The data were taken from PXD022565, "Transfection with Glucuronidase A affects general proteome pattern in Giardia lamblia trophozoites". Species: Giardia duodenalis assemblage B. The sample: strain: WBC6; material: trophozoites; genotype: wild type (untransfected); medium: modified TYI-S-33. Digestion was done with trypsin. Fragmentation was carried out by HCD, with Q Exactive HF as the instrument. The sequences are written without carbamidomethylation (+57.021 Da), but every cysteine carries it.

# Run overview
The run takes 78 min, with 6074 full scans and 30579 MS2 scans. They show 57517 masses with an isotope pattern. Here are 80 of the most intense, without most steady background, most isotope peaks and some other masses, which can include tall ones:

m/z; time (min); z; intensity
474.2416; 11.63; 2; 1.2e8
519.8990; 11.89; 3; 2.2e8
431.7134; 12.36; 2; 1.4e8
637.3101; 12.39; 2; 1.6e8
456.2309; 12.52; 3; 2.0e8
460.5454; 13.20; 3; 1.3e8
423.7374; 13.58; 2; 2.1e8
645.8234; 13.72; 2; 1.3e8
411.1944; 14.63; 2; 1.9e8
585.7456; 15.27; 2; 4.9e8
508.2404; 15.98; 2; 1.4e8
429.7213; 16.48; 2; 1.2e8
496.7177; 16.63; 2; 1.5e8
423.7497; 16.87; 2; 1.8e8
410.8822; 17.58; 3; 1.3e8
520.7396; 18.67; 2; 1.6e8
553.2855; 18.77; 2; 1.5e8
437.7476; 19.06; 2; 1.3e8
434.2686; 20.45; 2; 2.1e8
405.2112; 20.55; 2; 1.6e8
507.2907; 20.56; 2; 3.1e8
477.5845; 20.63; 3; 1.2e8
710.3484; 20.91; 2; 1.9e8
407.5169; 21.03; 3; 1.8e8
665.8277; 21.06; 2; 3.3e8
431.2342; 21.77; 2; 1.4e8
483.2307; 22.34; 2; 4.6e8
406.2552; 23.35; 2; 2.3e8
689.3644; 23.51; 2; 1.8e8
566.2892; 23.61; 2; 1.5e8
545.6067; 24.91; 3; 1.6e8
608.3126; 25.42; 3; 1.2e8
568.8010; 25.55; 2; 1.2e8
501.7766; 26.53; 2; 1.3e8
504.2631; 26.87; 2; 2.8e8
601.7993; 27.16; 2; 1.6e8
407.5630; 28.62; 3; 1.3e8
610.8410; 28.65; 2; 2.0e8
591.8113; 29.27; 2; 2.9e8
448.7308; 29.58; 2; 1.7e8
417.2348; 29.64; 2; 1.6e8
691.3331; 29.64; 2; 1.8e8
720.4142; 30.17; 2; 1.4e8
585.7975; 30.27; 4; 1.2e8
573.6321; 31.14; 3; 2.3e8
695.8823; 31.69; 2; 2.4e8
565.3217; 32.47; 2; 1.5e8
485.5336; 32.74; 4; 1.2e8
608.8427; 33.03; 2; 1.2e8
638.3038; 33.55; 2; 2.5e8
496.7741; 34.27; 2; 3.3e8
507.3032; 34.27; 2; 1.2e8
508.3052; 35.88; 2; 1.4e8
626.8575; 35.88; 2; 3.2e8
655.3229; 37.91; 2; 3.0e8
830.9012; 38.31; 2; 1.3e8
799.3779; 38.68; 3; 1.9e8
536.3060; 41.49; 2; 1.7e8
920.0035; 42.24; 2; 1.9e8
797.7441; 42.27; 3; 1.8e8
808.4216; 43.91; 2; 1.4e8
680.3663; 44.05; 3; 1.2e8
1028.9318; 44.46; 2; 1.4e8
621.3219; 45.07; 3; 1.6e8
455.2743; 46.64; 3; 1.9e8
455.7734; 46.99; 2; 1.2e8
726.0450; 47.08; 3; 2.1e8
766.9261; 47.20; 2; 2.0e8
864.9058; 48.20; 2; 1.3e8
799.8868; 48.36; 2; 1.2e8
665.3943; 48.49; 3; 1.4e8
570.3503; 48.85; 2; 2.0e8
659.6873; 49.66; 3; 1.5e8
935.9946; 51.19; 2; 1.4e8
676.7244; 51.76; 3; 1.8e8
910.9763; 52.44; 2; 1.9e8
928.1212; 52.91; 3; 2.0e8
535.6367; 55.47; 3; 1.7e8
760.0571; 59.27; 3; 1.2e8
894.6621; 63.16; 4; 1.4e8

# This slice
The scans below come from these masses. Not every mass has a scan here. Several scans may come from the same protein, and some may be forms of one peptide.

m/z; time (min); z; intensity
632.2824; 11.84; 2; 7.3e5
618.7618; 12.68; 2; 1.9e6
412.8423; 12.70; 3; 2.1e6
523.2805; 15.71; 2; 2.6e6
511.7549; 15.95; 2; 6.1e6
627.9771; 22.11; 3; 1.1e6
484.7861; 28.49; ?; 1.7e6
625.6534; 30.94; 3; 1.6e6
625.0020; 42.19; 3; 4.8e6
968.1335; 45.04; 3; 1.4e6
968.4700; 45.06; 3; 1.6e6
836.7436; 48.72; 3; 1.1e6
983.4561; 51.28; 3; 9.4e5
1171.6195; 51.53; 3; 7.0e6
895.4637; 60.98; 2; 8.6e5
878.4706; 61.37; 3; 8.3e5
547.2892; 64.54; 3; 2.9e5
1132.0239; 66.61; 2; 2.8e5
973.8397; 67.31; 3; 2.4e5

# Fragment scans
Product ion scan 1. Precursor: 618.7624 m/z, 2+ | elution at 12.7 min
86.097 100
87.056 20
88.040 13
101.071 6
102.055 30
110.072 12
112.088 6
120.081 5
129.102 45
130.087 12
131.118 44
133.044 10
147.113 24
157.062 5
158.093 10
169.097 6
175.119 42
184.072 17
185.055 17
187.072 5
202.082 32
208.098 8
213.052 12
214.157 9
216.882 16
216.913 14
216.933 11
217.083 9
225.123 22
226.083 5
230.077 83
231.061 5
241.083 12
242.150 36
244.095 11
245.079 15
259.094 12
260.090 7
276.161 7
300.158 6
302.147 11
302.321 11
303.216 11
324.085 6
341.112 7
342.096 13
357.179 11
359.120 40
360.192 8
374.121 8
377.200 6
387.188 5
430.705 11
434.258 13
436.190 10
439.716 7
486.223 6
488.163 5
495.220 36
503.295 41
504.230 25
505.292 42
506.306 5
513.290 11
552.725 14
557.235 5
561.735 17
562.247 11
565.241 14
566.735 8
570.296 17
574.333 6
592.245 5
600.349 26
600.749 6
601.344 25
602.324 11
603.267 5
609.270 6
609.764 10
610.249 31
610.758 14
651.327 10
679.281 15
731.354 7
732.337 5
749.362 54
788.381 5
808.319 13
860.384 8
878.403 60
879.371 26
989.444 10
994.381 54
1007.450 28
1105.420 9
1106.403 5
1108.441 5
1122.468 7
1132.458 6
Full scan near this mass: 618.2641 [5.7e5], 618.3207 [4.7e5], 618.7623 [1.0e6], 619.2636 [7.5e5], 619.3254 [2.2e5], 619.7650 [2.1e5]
Identified fragments:
| m/z | ion |
|---|---|
| 147.113 | y1 |
| 303.216 | y2 |
| 434.258 | y3 |
| 505.292 | y4 |
| 749.362 | y6 |
| 878.403 | y7 |
| 1007.450 | y8 |
| 504.230 | y8^2 |
| 1122.468 | y9 |
| 561.735 | y9^2 |
| 230.077 | b2 |
| 359.120 | b3 |
| 488.163 | b4 |
| 129.102 | y1-18 |
| 130.087 | y1-17 |
| 302.147 | y5-17^2 |
| 731.354 | y6-18 |
| 732.337 | y6-17 |
| 860.384 | y7-18 |
| 430.705 | y7-18^2 |
| 989.444 | y8-18 |
| 495.220 | y8-18^2 |
| 213.052 | b2-17 |
| 341.112 | b3-18 |
| 342.096 | b3-17 |
| 87.056 | a1 |
| 202.082 | a2 |
| 609.764 | parent-18^2 |
| 610.249 | parent-17^2 |
| 374.121 | DEE internal |
| 88.040 | immonium D |
| 102.055 | immonium E |
| 112.088 | immonium R-17 |
Candidate sequences:
* NDEEEDAMRK	high, 99%
Probably mixed in: LQDAENECEK, 2+, precursor 618.26. Ions: b2 242.150, b3 357.179, y3 436.190, y6 808.319, y8 994.381

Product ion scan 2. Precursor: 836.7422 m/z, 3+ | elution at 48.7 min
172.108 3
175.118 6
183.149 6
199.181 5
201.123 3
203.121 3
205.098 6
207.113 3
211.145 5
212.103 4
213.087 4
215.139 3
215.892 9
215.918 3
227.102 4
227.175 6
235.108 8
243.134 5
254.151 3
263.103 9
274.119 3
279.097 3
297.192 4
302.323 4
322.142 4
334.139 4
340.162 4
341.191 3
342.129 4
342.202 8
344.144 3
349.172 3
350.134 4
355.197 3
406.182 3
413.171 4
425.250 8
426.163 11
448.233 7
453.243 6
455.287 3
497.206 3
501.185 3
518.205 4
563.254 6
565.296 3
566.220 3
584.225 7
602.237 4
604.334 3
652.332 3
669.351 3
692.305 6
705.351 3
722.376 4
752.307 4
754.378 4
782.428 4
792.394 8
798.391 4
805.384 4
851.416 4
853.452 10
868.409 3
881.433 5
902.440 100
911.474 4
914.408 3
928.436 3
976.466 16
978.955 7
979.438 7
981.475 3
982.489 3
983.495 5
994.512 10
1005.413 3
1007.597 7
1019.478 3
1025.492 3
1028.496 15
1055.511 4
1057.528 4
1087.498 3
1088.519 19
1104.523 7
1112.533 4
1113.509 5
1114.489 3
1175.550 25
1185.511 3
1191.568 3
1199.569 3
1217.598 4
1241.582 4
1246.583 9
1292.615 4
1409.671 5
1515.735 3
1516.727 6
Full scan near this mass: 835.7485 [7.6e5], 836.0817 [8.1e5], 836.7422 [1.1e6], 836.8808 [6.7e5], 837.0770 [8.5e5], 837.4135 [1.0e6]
Identified fragments:
| m/z | ion |
|---|---|
| 349.172 | y3 |
| 604.334 | y6 |
| 792.394 | y8 |
| 1191.568 | y11 |
| 1292.615 | y12 |
| 928.436 | y17^2 |
| 978.955 | y18^2 |
| 1028.496 | y19^2 |
| 340.162 | b5 |
| 453.243 | b6 |
| 1019.478 | y19-18^2 |
| 1104.523 | y21-18^2 |
| 851.416 | b10-18 |
| 425.250 | a6 |
Candidate sequences:
* AGGPGIVTTDAFETYHVGMAALSDK	fairly high, 90%

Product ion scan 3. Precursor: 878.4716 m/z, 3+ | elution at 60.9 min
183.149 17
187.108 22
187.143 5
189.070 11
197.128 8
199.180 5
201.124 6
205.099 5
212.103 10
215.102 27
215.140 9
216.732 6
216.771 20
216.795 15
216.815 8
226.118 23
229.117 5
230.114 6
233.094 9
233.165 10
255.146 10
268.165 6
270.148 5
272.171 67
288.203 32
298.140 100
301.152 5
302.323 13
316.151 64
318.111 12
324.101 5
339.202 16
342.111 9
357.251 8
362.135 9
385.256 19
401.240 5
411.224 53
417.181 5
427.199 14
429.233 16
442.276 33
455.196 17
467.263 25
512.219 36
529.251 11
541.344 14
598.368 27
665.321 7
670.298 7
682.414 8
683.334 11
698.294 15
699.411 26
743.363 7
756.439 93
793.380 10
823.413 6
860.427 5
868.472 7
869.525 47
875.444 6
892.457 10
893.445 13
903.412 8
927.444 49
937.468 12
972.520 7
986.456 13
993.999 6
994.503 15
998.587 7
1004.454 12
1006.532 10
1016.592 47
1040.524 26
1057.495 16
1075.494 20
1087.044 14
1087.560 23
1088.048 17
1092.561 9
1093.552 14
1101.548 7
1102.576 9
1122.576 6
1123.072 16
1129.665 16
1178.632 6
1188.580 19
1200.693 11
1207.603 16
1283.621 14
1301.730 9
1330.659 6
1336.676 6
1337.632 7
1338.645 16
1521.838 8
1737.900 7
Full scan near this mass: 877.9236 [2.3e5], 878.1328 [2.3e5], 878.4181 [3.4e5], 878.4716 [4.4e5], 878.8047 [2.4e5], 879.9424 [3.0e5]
Identified fragments:
| m/z | ion |
|---|---|
| 272.171 | y2 |
| 385.256 | y3 |
| 442.276 | y4 |
| 541.344 | y5 |
| 598.368 | y6 |
| 699.411 | y7 |
| 756.439 | y8 |
| 869.525 | y9 |
| 1016.592 | y10 |
| 1129.665 | y11 |
| 1200.693 | y12 |
| 1521.838 | y15 |
| 1737.900 | y17 |
| 1102.576 | y21^2 |
| 215.102 | b2 |
| 316.151 | b3 |
| 429.233 | b4 |
| 255.146 | y2-17 |
| 998.587 | y10-18 |
| 298.140 | b3-18 |
| 411.224 | b4-18 |
| 1093.552 | b10-18 |
| 187.108 | a2 |
| 401.240 | a4 |
| 187.143 | TI-28 internal |
| 197.128 | TI-18 internal |
| 201.124 | VT internal |
| 215.140 | TI internal |
| 226.118 | PQ internal |
| 268.165 | GIP internal |
| 339.202 | IPQ internal |
| 467.263 | PQLQ internal |
| 683.334 | PQLQSE internal |
Candidate sequences:
* DVTIPQLQSEGYTAIFIGTGVGIPR via the M+1 peak	high, 99%

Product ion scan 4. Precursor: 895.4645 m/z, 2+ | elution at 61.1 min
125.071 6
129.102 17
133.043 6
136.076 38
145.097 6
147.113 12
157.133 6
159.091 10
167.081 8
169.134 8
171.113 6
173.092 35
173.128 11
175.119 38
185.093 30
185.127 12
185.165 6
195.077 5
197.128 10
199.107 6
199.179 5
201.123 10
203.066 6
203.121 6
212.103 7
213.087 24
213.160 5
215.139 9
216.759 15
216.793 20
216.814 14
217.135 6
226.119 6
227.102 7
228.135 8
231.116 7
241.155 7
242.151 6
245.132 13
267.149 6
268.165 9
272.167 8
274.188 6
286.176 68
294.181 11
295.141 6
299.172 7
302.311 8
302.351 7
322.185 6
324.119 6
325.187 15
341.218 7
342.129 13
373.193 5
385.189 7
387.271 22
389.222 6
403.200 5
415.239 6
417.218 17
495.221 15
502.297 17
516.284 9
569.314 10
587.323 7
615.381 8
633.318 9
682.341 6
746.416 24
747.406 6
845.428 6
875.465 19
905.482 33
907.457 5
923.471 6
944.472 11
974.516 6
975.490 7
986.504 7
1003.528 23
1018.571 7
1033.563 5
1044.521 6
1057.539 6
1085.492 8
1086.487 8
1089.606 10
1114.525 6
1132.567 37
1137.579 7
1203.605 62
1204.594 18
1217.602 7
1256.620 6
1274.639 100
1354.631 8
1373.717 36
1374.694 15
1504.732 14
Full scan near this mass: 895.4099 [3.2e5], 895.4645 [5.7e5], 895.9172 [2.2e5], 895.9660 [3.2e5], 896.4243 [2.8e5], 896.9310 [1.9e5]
Identified fragments:
| m/z | ion |
|---|---|
| 175.119 | y1 |
| 274.188 | y2 |
| 387.271 | y3 |
| 502.297 | y4 |
| 615.381 | y5 |
| 746.416 | y6 |
| 875.465 | y7 |
| 1003.528 | y8 |
| 1132.567 | y9 |
| 1203.605 | y10 |
| 1274.639 | y11 |
| 1373.717 | y12 |
| 1504.732 | y13 |
| 173.092 | b2 |
| 286.176 | b3 |
| 417.218 | b4 |
| 516.284 | b5 |
| 587.323 | b6 |
| 986.504 | y8-17 |
| 1256.620 | y11-18 |
| 268.165 | b3-18 |
| 569.314 | b6-18 |
| 145.097 | a2 |
| 389.222 | a4 |
| 157.133 | AL-28 internal |
| 171.113 | VA internal |
| 185.127 | AL internal |
| 185.165 | IV-28 internal |
| 203.121 | MV-28 internal |
| 213.160 | IV internal |
| 217.135 | LM-28 internal |
| 231.116 | MV internal |
| 242.151 | VAA internal |
| 245.132 | LM internal |
| 415.239 | ALMV internal |
Candidate sequences:
* TALMVAAEQEMLDIVR	high, 99%

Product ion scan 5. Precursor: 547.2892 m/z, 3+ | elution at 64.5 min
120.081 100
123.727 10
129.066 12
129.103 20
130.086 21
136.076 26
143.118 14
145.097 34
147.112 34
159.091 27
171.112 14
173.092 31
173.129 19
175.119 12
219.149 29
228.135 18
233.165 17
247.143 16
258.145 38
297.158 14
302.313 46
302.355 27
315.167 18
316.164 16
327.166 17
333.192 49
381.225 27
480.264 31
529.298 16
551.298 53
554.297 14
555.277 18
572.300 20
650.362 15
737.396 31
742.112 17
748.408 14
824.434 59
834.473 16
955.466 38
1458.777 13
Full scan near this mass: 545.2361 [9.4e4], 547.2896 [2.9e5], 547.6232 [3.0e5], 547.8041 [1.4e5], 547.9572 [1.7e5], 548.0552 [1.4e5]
Identified fragments:
| m/z | ion |
|---|---|
| 147.112 | y1 |
| 333.192 | y2 |
| 480.264 | y3 |
| 551.298 | y4 |
| 650.362 | y5 |
| 737.396 | y6 |
| 824.434 | y7 |
| 955.466 | y8 |
| 748.408 | y13^2 |
| 258.145 | b3 |
| 572.300 | b6 |
| 129.103 | y1-18 |
| 130.086 | y1-17 |
| 316.164 | y2-17 |
| 554.297 | b6-18 |
| 555.277 | b6-17 |
| 143.118 | GI-28 internal |
| 171.112 | GI internal |
| 228.135 | LN internal |
| 297.158 | LNS-18 internal |
| 315.167 | LNS internal |
| 120.081 | immonium F |
| 159.091 | immonium W |
Candidate sequences:
* SGILNSIMSSVAFWK	high, 99%

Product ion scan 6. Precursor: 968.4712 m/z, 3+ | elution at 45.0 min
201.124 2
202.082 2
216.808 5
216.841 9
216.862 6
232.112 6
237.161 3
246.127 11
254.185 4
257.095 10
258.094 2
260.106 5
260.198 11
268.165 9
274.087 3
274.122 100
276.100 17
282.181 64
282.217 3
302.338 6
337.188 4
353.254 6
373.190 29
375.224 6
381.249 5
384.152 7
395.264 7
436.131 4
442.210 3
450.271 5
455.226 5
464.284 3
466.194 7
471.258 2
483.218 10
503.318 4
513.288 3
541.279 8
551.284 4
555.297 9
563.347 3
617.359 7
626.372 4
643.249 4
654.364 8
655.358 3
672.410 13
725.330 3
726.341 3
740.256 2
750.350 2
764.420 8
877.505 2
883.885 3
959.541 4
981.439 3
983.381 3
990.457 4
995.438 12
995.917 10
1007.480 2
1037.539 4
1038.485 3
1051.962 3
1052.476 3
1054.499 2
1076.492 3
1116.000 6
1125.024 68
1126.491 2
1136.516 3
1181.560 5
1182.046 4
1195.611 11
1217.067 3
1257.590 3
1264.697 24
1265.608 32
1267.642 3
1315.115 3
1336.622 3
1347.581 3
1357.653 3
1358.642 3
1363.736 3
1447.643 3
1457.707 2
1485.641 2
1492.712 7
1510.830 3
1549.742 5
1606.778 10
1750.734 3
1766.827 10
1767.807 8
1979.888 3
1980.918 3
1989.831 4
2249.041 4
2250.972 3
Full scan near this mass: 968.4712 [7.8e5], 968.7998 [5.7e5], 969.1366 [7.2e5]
Identified fragments:
| m/z | ion |
|---|---|
| 260.198 | y2 |
| 375.224 | y3 |
| 503.318 | y4 |
| 617.359 | y5 |
| 764.420 | y6 |
| 877.505 | y7 |
| 1037.539 | y8 |
| 1195.611 | y10 |
| 1549.742 | y14 |
| 1606.778 | y15 |
| 1766.827 | y16 |
| 990.457 | y18^2 |
| 1076.492 | y20^2 |
| 2249.041 | y21 |
| 1125.024 | y21^2 |
| 1181.560 | y22^2 |
| 1217.067 | y23^2 |
| 1265.608 | y24^2 |
| 274.122 | b2 |
| 373.190 | b3 |
| 541.279 | b5 |
| 654.364 | b6 |
| 1116.000 | y21-18^2 |
| 1336.622 | b13-17 |
| 246.127 | a2 |
| 513.288 | a5 |
| 626.372 | a6 |
| 232.112 | CV-28 internal |
| 260.106 | CV internal |
| 268.165 | VPA internal |
| 282.181 | PAI internal |
| 381.249 | VPAI internal |
| 384.152 | PGDN internal |
| 471.258 | NKDI internal |
| 483.218 | PGDNV internal |
| 551.284 | PAIPGD internal |
| 643.249 | PGDNVC internal |
Candidate sequences:
* ICVPAIPGDNVCGGPEAGTCLFNKDIK via the M+1 peak	high, 99%

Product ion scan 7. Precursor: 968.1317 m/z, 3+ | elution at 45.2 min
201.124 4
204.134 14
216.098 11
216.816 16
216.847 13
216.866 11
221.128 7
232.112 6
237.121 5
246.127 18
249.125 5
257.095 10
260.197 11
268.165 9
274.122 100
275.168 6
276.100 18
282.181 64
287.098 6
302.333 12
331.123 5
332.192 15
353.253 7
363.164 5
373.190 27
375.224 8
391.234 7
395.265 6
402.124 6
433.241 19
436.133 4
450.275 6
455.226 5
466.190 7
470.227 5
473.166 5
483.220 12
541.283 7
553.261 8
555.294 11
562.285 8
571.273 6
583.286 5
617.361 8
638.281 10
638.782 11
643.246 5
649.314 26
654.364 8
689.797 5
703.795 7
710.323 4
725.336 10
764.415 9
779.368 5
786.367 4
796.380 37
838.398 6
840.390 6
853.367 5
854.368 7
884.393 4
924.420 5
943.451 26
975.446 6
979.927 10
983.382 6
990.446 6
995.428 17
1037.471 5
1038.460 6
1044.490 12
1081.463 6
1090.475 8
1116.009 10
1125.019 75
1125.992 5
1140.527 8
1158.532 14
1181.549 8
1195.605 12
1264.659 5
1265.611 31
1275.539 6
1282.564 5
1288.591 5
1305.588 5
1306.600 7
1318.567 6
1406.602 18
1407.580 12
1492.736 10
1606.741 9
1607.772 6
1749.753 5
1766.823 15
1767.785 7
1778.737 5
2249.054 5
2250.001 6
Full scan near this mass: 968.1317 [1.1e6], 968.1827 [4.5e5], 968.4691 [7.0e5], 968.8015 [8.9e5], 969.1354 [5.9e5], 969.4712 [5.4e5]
Identified fragments:
| m/z | ion |
|---|---|
| 260.197 | y2 |
| 375.224 | y3 |
| 617.361 | y5 |
| 1195.605 | y10 |
| 1492.736 | y13 |
| 1766.823 | y16 |
| 2249.054 | y21 |
| 1125.019 | y21^2 |
| 1181.549 | y22^2 |
| 1265.611 | y24^2 |
| 274.122 | b2 |
| 373.190 | b3 |
| 541.283 | b5 |
| 654.364 | b6 |
| 1116.009 | y21-18^2 |
| 246.127 | a2 |
| 268.165 | VPA internal |
| 282.181 | PAI internal |
| 287.098 | GDN internal |
| 483.220 | PGDNV internal |
| 643.246 | PGDNVC internal |
Candidate sequences:
* ICVPAIPGDNVCGGPEAGTCLFNKDIK	fairly high, 90%

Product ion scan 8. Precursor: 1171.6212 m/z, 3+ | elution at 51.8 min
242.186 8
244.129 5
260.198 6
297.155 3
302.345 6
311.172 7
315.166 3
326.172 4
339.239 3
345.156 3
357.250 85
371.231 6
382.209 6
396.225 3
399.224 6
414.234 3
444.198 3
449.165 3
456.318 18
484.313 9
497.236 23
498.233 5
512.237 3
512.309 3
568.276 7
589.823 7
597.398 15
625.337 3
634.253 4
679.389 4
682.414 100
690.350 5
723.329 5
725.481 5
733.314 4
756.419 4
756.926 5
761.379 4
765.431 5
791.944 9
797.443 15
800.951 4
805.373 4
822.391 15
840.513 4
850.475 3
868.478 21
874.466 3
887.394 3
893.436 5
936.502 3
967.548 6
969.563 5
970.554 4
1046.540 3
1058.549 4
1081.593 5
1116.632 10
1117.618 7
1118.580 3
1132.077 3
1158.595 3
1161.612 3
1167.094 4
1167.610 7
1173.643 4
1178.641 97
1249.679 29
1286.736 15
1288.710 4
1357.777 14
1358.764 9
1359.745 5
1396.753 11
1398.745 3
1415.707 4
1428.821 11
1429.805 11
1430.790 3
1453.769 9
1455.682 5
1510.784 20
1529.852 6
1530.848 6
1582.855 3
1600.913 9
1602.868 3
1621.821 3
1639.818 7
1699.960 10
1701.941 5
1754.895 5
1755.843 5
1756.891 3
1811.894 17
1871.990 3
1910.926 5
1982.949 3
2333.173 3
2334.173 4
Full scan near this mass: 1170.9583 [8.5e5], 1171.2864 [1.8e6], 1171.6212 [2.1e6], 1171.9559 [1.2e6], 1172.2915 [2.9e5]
Identified fragments: nothing assigned
Candidate sequences: no peptide assigned

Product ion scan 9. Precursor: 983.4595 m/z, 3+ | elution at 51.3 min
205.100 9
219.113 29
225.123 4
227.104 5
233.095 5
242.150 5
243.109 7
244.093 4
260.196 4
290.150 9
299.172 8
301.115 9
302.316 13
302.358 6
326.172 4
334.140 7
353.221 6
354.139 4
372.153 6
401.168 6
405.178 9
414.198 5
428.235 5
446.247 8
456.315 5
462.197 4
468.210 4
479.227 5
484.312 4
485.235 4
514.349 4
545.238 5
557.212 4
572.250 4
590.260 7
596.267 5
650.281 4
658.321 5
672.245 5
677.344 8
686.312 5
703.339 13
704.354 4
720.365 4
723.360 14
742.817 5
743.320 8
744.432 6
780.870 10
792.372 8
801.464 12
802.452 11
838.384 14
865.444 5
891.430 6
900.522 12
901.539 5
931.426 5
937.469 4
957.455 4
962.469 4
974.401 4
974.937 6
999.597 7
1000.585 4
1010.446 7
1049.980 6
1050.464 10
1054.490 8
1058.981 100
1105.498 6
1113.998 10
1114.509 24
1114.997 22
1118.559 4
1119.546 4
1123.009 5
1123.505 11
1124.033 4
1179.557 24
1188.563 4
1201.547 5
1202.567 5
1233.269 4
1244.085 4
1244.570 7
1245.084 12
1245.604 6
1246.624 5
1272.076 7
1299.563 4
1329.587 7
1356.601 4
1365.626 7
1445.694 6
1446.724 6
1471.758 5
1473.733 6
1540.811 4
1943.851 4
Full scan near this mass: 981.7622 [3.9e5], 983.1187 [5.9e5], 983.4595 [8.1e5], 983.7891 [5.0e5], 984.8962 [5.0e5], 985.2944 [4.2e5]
Identified fragments:
| m/z | ion |
|---|---|
| 446.247 | y3 |
| 1445.694 | y11 |
| 723.360 | y11^2 |
| 780.870 | y12^2 |
| 838.384 | y13^2 |
| 931.426 | y15^2 |
| 974.937 | y16^2 |
| 1010.446 | y17^2 |
| 1058.981 | y18^2 |
| 1123.009 | y19^2 |
| 1179.557 | y20^2 |
| 1272.076 | y22^2 |
| 219.113 | b2 |
| 290.150 | b3 |
| 405.178 | b4 |
| 462.197 | b5 |
| 590.260 | b6 |
| 703.339 | b7 |
| 1329.587 | b24^2 |
| 428.235 | y3-18 |
| 1118.559 | y9-17 |
| 1049.980 | y18-18^2 |
| 1050.464 | y18-17^2 |
| 1113.998 | y19-18^2 |
| 1114.509 | y19-17^2 |
| 1356.601 | y24-17^2 |
| 572.250 | b6-18 |
| 686.312 | b7-17 |
| 242.150 | QL internal |
| 244.093 | ADG internal |
| 299.172 | GQL internal |
| 301.115 | DGQ internal |
| 334.140 | FAD internal |
| 372.153 | ADGQ internal |
| 414.198 | DGQL internal |
| 1123.505 | y19^2 13C |
Candidate sequences:
* AFADGQLQPASADDDYFYNLLADRDR via the M+1 peak	high, 99%

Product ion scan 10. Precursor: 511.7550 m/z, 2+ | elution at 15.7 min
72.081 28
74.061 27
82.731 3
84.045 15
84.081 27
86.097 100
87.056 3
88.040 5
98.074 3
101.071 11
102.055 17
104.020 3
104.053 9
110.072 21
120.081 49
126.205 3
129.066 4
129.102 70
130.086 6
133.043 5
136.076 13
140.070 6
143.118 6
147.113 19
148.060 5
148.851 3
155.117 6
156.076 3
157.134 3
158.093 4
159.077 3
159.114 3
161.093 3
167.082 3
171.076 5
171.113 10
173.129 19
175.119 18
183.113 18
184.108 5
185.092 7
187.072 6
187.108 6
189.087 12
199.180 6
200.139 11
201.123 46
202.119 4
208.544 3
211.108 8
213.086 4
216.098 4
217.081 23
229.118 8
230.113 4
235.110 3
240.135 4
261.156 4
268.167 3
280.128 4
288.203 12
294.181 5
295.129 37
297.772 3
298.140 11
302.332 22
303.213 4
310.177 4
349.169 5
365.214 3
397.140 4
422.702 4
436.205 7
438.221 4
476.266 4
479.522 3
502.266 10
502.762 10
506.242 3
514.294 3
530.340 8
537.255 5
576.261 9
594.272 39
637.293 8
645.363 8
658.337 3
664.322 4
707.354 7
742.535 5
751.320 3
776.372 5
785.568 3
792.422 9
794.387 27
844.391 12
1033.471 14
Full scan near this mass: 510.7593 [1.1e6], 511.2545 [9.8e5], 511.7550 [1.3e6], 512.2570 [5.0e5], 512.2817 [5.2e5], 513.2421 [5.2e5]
Identified fragments:
| m/z | ion |
|---|---|
| 147.113 | y1 |
| 349.169 | y3 |
| 436.205 | y4 |
| 537.255 | y5 |
| 594.272 | y6 |
| 707.354 | y7 |
| 794.387 | y8 |
| 229.118 | b2 |
| 129.102 | y1-18 |
| 130.086 | y1-17 |
| 576.261 | y6-18 |
| 776.372 | y8-18 |
| 438.221 | y9-18^2 |
| 211.108 | b2-18 |
| 298.140 | b3-18 |
| 102.055 | a1 |
| 201.123 | a2 |
| 72.081 | immonium V |
| 74.061 | immonium T |
| 84.045 | immonium E-18 |
| 84.081 | immonium K-17 |
| 86.097 | immonium L/I |
| 88.040 | immonium D |
Candidate sequences:
* EVSLGTSSDK	high, 99%

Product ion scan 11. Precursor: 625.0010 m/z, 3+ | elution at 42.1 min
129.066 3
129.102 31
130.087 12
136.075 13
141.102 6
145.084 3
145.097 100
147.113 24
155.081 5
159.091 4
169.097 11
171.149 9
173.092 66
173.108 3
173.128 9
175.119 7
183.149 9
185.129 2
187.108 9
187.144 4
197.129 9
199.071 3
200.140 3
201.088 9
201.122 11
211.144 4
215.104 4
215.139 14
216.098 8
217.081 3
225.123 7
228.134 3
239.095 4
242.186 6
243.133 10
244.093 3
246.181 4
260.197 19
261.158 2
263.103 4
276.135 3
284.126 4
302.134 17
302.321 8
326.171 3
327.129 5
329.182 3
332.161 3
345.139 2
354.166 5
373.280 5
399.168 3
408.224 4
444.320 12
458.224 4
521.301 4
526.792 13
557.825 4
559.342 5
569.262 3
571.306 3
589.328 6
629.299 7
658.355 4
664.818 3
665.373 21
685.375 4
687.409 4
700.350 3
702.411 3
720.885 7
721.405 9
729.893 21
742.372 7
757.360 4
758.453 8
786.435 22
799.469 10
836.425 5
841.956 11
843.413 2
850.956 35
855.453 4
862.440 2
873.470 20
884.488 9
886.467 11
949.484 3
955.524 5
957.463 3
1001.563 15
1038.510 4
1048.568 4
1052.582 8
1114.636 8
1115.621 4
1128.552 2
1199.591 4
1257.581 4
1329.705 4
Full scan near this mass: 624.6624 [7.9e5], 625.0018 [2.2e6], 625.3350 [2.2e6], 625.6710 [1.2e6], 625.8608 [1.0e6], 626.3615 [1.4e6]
Identified fragments:
| m/z | ion |
|---|---|
| 147.113 | y1 |
| 260.197 | y2 |
| 373.280 | y3 |
| 187.144 | y3^2 |
| 444.320 | y4 |
| 559.342 | y5 |
| 687.409 | y6 |
| 873.470 | y8 |
| 1001.563 | y9 |
| 1114.636 | y10 |
| 557.825 | y10^2 |
| 665.373 | y12^2 |
| 729.893 | y13^2 |
| 786.435 | y14^2 |
| 850.956 | y15^2 |
| 886.467 | y16^2 |
| 173.092 | b2 |
| 302.134 | b3 |
| 129.102 | y1-18 |
| 130.087 | y1-17 |
| 242.186 | y2-18 |
| 855.453 | y8-18 |
| 720.885 | y13-18^2 |
| 841.956 | y15-18^2 |
| 155.081 | b2-18 |
| 284.126 | b3-18 |
| 145.097 | a2 |
| 185.129 | AL internal |
| 199.071 | ES-18 internal |
| 201.088 | AE internal |
| 215.139 | EL-28 internal |
| 216.098 | SQ internal |
| 217.081 | ES internal |
| 225.123 | EL-18 internal |
| 243.133 | EL internal |
| 244.093 | QD internal |
| 327.129 | ESQ-18 internal |
| 329.182 | SQL internal |
| 345.139 | ESQ internal |
| 458.224 | LESQ internal |
Candidate sequences:
* TAELESQLKDAQDALLK	high, 99%

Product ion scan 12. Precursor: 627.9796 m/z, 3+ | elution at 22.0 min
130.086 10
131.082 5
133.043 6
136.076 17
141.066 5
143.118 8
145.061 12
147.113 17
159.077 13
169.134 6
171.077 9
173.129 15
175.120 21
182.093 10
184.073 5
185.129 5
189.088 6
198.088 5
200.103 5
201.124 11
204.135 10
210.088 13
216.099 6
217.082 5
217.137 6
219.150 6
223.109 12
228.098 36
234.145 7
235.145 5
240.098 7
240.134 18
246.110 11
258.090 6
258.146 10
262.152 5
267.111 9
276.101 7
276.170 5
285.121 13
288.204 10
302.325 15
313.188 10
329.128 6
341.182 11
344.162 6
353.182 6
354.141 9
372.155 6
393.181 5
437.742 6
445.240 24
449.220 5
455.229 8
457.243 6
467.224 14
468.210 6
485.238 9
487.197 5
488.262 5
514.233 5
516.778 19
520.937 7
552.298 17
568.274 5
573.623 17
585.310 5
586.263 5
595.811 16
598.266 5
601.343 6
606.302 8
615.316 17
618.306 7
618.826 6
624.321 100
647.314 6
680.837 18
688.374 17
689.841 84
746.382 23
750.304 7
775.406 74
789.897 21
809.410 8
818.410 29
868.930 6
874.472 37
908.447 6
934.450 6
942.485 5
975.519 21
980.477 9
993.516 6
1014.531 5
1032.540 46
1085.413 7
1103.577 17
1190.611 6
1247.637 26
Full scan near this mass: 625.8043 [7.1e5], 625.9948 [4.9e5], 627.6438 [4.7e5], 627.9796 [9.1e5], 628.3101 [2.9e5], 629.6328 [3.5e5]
Identified fragments:
| m/z | ion |
|---|---|
| 147.113 | y1 |
| 204.135 | y2 |
| 445.240 | y5 |
| 601.343 | y6 |
| 688.374 | y7 |
| 775.406 | y8 |
| 874.472 | y9 |
| 437.742 | y9^2 |
| 975.519 | y10 |
| 488.262 | y10^2 |
| 1032.540 | y11 |
| 516.778 | y11^2 |
| 1103.577 | y12 |
| 552.298 | y12^2 |
| 1190.611 | y13 |
| 595.811 | y13^2 |
| 1247.637 | y14 |
| 624.321 | y14^2 |
| 689.841 | y15^2 |
| 746.382 | y16^2 |
| 789.897 | y17^2 |
| 818.410 | y18^2 |
| 868.930 | y19^2 |
| 145.061 | b2 |
| 246.110 | b3 |
| 130.086 | y1-17 |
| 1014.531 | y11-18 |
| 615.316 | y14-18^2 |
| 680.837 | y15-18^2 |
| 809.410 | y18-18^2 |
| 228.098 | b3-18 |
| 285.121 | b4-18 |
| 372.155 | b5-18 |
| 485.238 | b6-18 |
| 131.082 | TG-28 internal |
| 141.066 | TG-18 internal |
| 159.077 | TG internal |
| 171.077 | ST-18 internal |
| 173.129 | SL-28 internal |
| 189.088 | ST internal |
| 198.088 | GSA-18 internal |
| 201.124 | SL internal |
| 216.099 | GSA internal |
| 240.134 | GSL-18 internal |
| 258.090 | MGS-18 internal |
| 258.146 | GSL internal |
| 276.101 | MGS internal |
Candidate sequences:
* GSTGSLMGSAGTVSSRPGSGK via the M+1 peak	high, 99%

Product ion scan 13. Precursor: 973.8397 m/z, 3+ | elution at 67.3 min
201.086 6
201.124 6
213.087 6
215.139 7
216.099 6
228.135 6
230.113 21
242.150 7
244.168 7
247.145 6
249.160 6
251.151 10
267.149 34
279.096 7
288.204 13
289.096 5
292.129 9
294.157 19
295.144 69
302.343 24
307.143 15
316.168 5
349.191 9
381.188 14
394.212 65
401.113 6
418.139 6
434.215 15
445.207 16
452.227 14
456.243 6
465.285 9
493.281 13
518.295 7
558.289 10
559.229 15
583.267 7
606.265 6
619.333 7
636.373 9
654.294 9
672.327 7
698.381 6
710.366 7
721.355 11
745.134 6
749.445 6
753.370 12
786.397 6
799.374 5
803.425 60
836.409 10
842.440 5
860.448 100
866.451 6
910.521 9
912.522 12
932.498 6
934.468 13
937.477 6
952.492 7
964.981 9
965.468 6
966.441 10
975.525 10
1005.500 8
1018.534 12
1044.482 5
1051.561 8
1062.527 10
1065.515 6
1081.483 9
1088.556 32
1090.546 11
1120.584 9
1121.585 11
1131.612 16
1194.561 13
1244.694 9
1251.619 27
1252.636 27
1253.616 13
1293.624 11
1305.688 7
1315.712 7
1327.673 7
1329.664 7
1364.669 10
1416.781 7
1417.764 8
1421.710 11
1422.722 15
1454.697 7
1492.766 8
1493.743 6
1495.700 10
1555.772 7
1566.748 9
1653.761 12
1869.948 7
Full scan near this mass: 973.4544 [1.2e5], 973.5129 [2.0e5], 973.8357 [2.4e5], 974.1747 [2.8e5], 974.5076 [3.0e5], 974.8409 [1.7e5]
Identified fragments:
| m/z | ion |
|---|---|
| 288.204 | y2 |
| 518.295 | y4 |
| 803.425 | y7 |
| 860.448 | y8 |
| 1088.556 | y10 |
| 1251.619 | y11 |
| 1492.766 | y14 |
| 295.144 | b2 |
| 394.212 | b3 |
| 493.281 | b4 |
| 937.477 | b8 |
| 1327.673 | b12 |
| 786.397 | y7-17 |
| 842.440 | y8-18 |
| 1252.636 | b11-18 |
| 267.149 | a2 |
| 465.285 | a4 |
| 228.135 | GVA internal |
| 242.150 | AGL internal |
| 247.145 | FV internal |
| 279.096 | YD internal |
| 316.168 | PAF internal |
| 445.207 | PAFE internal |
| 558.289 | PAFEI internal |
| 721.355 | PAFEIY internal |
Candidate sequences:
* FFVVPAFEIYGGVAGLYDLGPSTTELR via the M+1 peak	high, 99%

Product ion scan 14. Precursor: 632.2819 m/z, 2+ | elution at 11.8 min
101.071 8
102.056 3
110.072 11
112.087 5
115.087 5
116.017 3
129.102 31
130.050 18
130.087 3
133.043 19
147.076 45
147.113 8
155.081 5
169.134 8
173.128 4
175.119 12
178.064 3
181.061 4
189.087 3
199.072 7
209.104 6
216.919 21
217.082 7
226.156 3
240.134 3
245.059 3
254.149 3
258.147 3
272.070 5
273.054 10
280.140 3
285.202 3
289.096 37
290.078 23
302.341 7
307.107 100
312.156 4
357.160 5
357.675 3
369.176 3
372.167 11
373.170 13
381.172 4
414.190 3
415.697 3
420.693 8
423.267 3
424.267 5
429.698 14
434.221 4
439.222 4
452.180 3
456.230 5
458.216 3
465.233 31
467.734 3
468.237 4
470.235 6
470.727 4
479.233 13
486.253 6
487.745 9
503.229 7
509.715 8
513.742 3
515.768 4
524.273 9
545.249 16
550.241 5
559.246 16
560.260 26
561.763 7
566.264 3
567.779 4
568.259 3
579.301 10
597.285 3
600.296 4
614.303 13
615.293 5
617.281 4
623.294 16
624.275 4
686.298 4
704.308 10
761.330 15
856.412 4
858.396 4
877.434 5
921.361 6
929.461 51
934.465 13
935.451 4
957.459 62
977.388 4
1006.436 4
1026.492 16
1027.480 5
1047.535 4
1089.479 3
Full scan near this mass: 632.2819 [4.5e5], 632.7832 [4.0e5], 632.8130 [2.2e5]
Identified fragments:
| m/z | ion |
|---|---|
| 147.076 | y1 |
| 307.107 | y2 |
| 503.229 | y4 |
| 285.202 | b2 |
| 560.260 | b4 |
| 617.281 | b5 |
| 704.308 | b6 |
| 761.330 | b7 |
| 381.172 | b7^2 |
| 858.396 | b8 |
| 429.698 | b8^2 |
| 957.459 | b9 |
| 479.233 | b9^2 |
| 559.246 | b10^2 |
| 130.050 | y1-17 |
| 289.096 | y2-18 |
| 290.078 | y2-17 |
| 686.298 | b6-18 |
| 372.167 | b7-18^2 |
| 420.693 | b8-18^2 |
| 550.241 | b10-18^2 |
| 929.461 | a9 |
| 155.081 | GP internal |
| 254.149 | GPV internal |
| 357.160 | PVC internal |
| 101.071 | immonium Q |
| 112.087 | immonium R-17 |
| 133.043 | immonium C(cam) |
Candidate sequences:
* RKCDGSGPVCQ	high, 99%

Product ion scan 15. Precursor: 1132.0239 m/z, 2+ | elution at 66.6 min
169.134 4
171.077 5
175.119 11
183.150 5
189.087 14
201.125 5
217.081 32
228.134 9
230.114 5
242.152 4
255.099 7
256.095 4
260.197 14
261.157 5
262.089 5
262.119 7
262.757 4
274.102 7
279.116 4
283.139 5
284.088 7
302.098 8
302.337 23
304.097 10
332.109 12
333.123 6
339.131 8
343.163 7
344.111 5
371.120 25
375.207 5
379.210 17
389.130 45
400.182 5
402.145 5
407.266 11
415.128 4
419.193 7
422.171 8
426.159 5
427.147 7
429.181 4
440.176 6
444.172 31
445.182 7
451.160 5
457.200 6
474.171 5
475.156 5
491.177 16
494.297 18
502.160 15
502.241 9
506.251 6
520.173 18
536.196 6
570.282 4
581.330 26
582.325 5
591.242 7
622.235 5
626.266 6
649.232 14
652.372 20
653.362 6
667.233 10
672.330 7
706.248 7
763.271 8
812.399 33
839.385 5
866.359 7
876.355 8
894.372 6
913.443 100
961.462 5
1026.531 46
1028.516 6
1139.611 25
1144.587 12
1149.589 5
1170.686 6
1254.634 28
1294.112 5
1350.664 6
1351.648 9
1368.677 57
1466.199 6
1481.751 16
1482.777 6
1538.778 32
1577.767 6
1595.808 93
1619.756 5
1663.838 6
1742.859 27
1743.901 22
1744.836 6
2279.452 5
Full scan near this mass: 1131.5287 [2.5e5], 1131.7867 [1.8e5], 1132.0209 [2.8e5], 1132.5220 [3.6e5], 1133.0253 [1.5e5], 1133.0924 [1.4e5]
Identified fragments:
| m/z | ion |
|---|---|
| 260.197 | y2 |
| 407.266 | y3 |
| 494.297 | y4 |
| 581.330 | y5 |
| 652.372 | y6 |
| 812.399 | y7 |
| 913.443 | y8 |
| 1026.531 | y9 |
| 1139.611 | y10 |
| 1254.634 | y11 |
| 1368.677 | y12 |
| 1481.751 | y13 |
| 1538.778 | y14 |
| 1595.808 | y15 |
| 1742.859 | y16 |
| 217.081 | b2 |
| 274.102 | b3 |
| 389.130 | b4 |
| 520.173 | b5 |
| 667.233 | b6 |
| 894.372 | b9 |
| 1350.664 | y12-18 |
| 1351.648 | y12-17 |
| 256.095 | b3-18 |
| 371.120 | b4-18 |
| 502.160 | b5-18 |
| 649.232 | b6-18 |
| 706.248 | b7-18 |
| 763.271 | b8-18 |
| 876.355 | b9-18 |
| 189.087 | a2 |
| 228.134 | LN internal |
| 261.157 | FI internal |
| 262.119 | FGG internal |
| 279.116 | MF internal |
| 284.088 | EGD-18 internal |
| 302.098 | EGD internal |
| 304.097 | GDM internal |
| 333.123 | TCA internal |
| 343.163 | LND internal |
| 400.182 | GLND internal |
| 451.160 | GDMF internal |
Candidate sequences:
* SEGDMFGGLNDLITCASSFIK via the M+1 peak	high, 99%

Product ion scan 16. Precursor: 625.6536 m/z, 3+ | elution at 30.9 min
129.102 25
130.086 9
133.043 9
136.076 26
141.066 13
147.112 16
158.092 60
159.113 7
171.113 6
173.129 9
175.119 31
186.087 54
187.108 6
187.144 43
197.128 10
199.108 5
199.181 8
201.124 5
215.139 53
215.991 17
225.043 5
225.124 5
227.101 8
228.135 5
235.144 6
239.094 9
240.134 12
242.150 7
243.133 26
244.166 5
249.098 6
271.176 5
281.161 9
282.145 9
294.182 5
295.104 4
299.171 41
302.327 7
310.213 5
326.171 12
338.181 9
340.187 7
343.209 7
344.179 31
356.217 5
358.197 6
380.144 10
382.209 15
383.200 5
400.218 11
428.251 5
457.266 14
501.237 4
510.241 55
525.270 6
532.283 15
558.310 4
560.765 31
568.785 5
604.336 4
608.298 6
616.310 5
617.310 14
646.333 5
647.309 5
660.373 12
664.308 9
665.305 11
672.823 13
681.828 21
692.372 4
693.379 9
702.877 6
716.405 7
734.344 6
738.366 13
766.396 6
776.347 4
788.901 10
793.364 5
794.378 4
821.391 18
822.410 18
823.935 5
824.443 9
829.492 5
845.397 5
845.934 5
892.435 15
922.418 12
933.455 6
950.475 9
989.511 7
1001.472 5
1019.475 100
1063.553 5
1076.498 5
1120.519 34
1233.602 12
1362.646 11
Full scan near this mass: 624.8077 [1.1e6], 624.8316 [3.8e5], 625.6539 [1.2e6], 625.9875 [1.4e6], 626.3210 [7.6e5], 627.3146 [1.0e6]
Identified fragments:
| m/z | ion |
|---|---|
| 175.119 | y1 |
| 532.283 | y4 |
| 647.309 | y5 |
| 734.344 | y6 |
| 922.418 | y8 |
| 1019.475 | y9 |
| 510.241 | y9^2 |
| 1120.519 | y10 |
| 560.765 | y10^2 |
| 1233.602 | y11 |
| 617.310 | y11^2 |
| 1362.646 | y12 |
| 681.828 | y12^2 |
| 738.366 | y13^2 |
| 788.901 | y14^2 |
| 186.087 | b2 |
| 299.171 | b3 |
| 400.218 | b4 |
| 1001.472 | y9-18 |
| 501.237 | y9-18^2 |
| 608.298 | y11-18^2 |
| 672.823 | y12-18^2 |
| 281.161 | b3-18 |
| 282.145 | b3-17 |
| 382.209 | b4-18 |
| 158.092 | a2 |
| 271.176 | a3 |
| 171.113 | TP-28 internal |
| 187.144 | LT-28 internal |
| 197.128 | LT-18 internal |
| 199.108 | TP internal |
| 215.139 | LT internal |
| 225.124 | IE-18 internal |
| 243.133 | IE internal |
| 326.171 | TIE-18 internal |
| 344.179 | TIE internal |
| 356.217 | IEI internal |
| 457.266 | LTIE internal |
Candidate sequences:
* NALTIEITPTSSDKNDR	high, 99%

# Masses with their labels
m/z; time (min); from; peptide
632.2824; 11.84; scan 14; RKCDGSGPVCQ
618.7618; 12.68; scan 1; NDEEEDAMRK
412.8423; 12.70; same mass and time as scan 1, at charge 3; NDEEEDAMRK
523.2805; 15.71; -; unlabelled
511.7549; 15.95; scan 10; EVSLGTSSDK
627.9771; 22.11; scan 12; GSTGSLMGSAGTVSSRPGSGK via the M+1 peak
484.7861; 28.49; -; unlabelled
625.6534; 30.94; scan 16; NALTIEITPTSSDKNDR
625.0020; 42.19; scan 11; TAELESQLKDAQDALLK
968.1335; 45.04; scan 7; ICVPAIPGDNVCGGPEAGTCLFNKDIK
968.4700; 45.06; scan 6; ICVPAIPGDNVCGGPEAGTCLFNKDIK via the M+1 peak
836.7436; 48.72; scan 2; AGGPGIVTTDAFETYHVGMAALSDK
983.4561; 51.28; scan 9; AFADGQLQPASADDDYFYNLLADRDR via the M+1 peak
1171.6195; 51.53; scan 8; unlabelled
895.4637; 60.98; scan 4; TALMVAAEQEMLDIVR
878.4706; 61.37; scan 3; DVTIPQLQSEGYTAIFIGTGVGIPR via the M+1 peak
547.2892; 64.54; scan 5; SGILNSIMSSVAFWK
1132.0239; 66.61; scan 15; SEGDMFGGLNDLITCASSFIK via the M+1 peak
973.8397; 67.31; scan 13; FFVVPAFEIYGGVAGLYDLGPSTTELR via the M+1 peak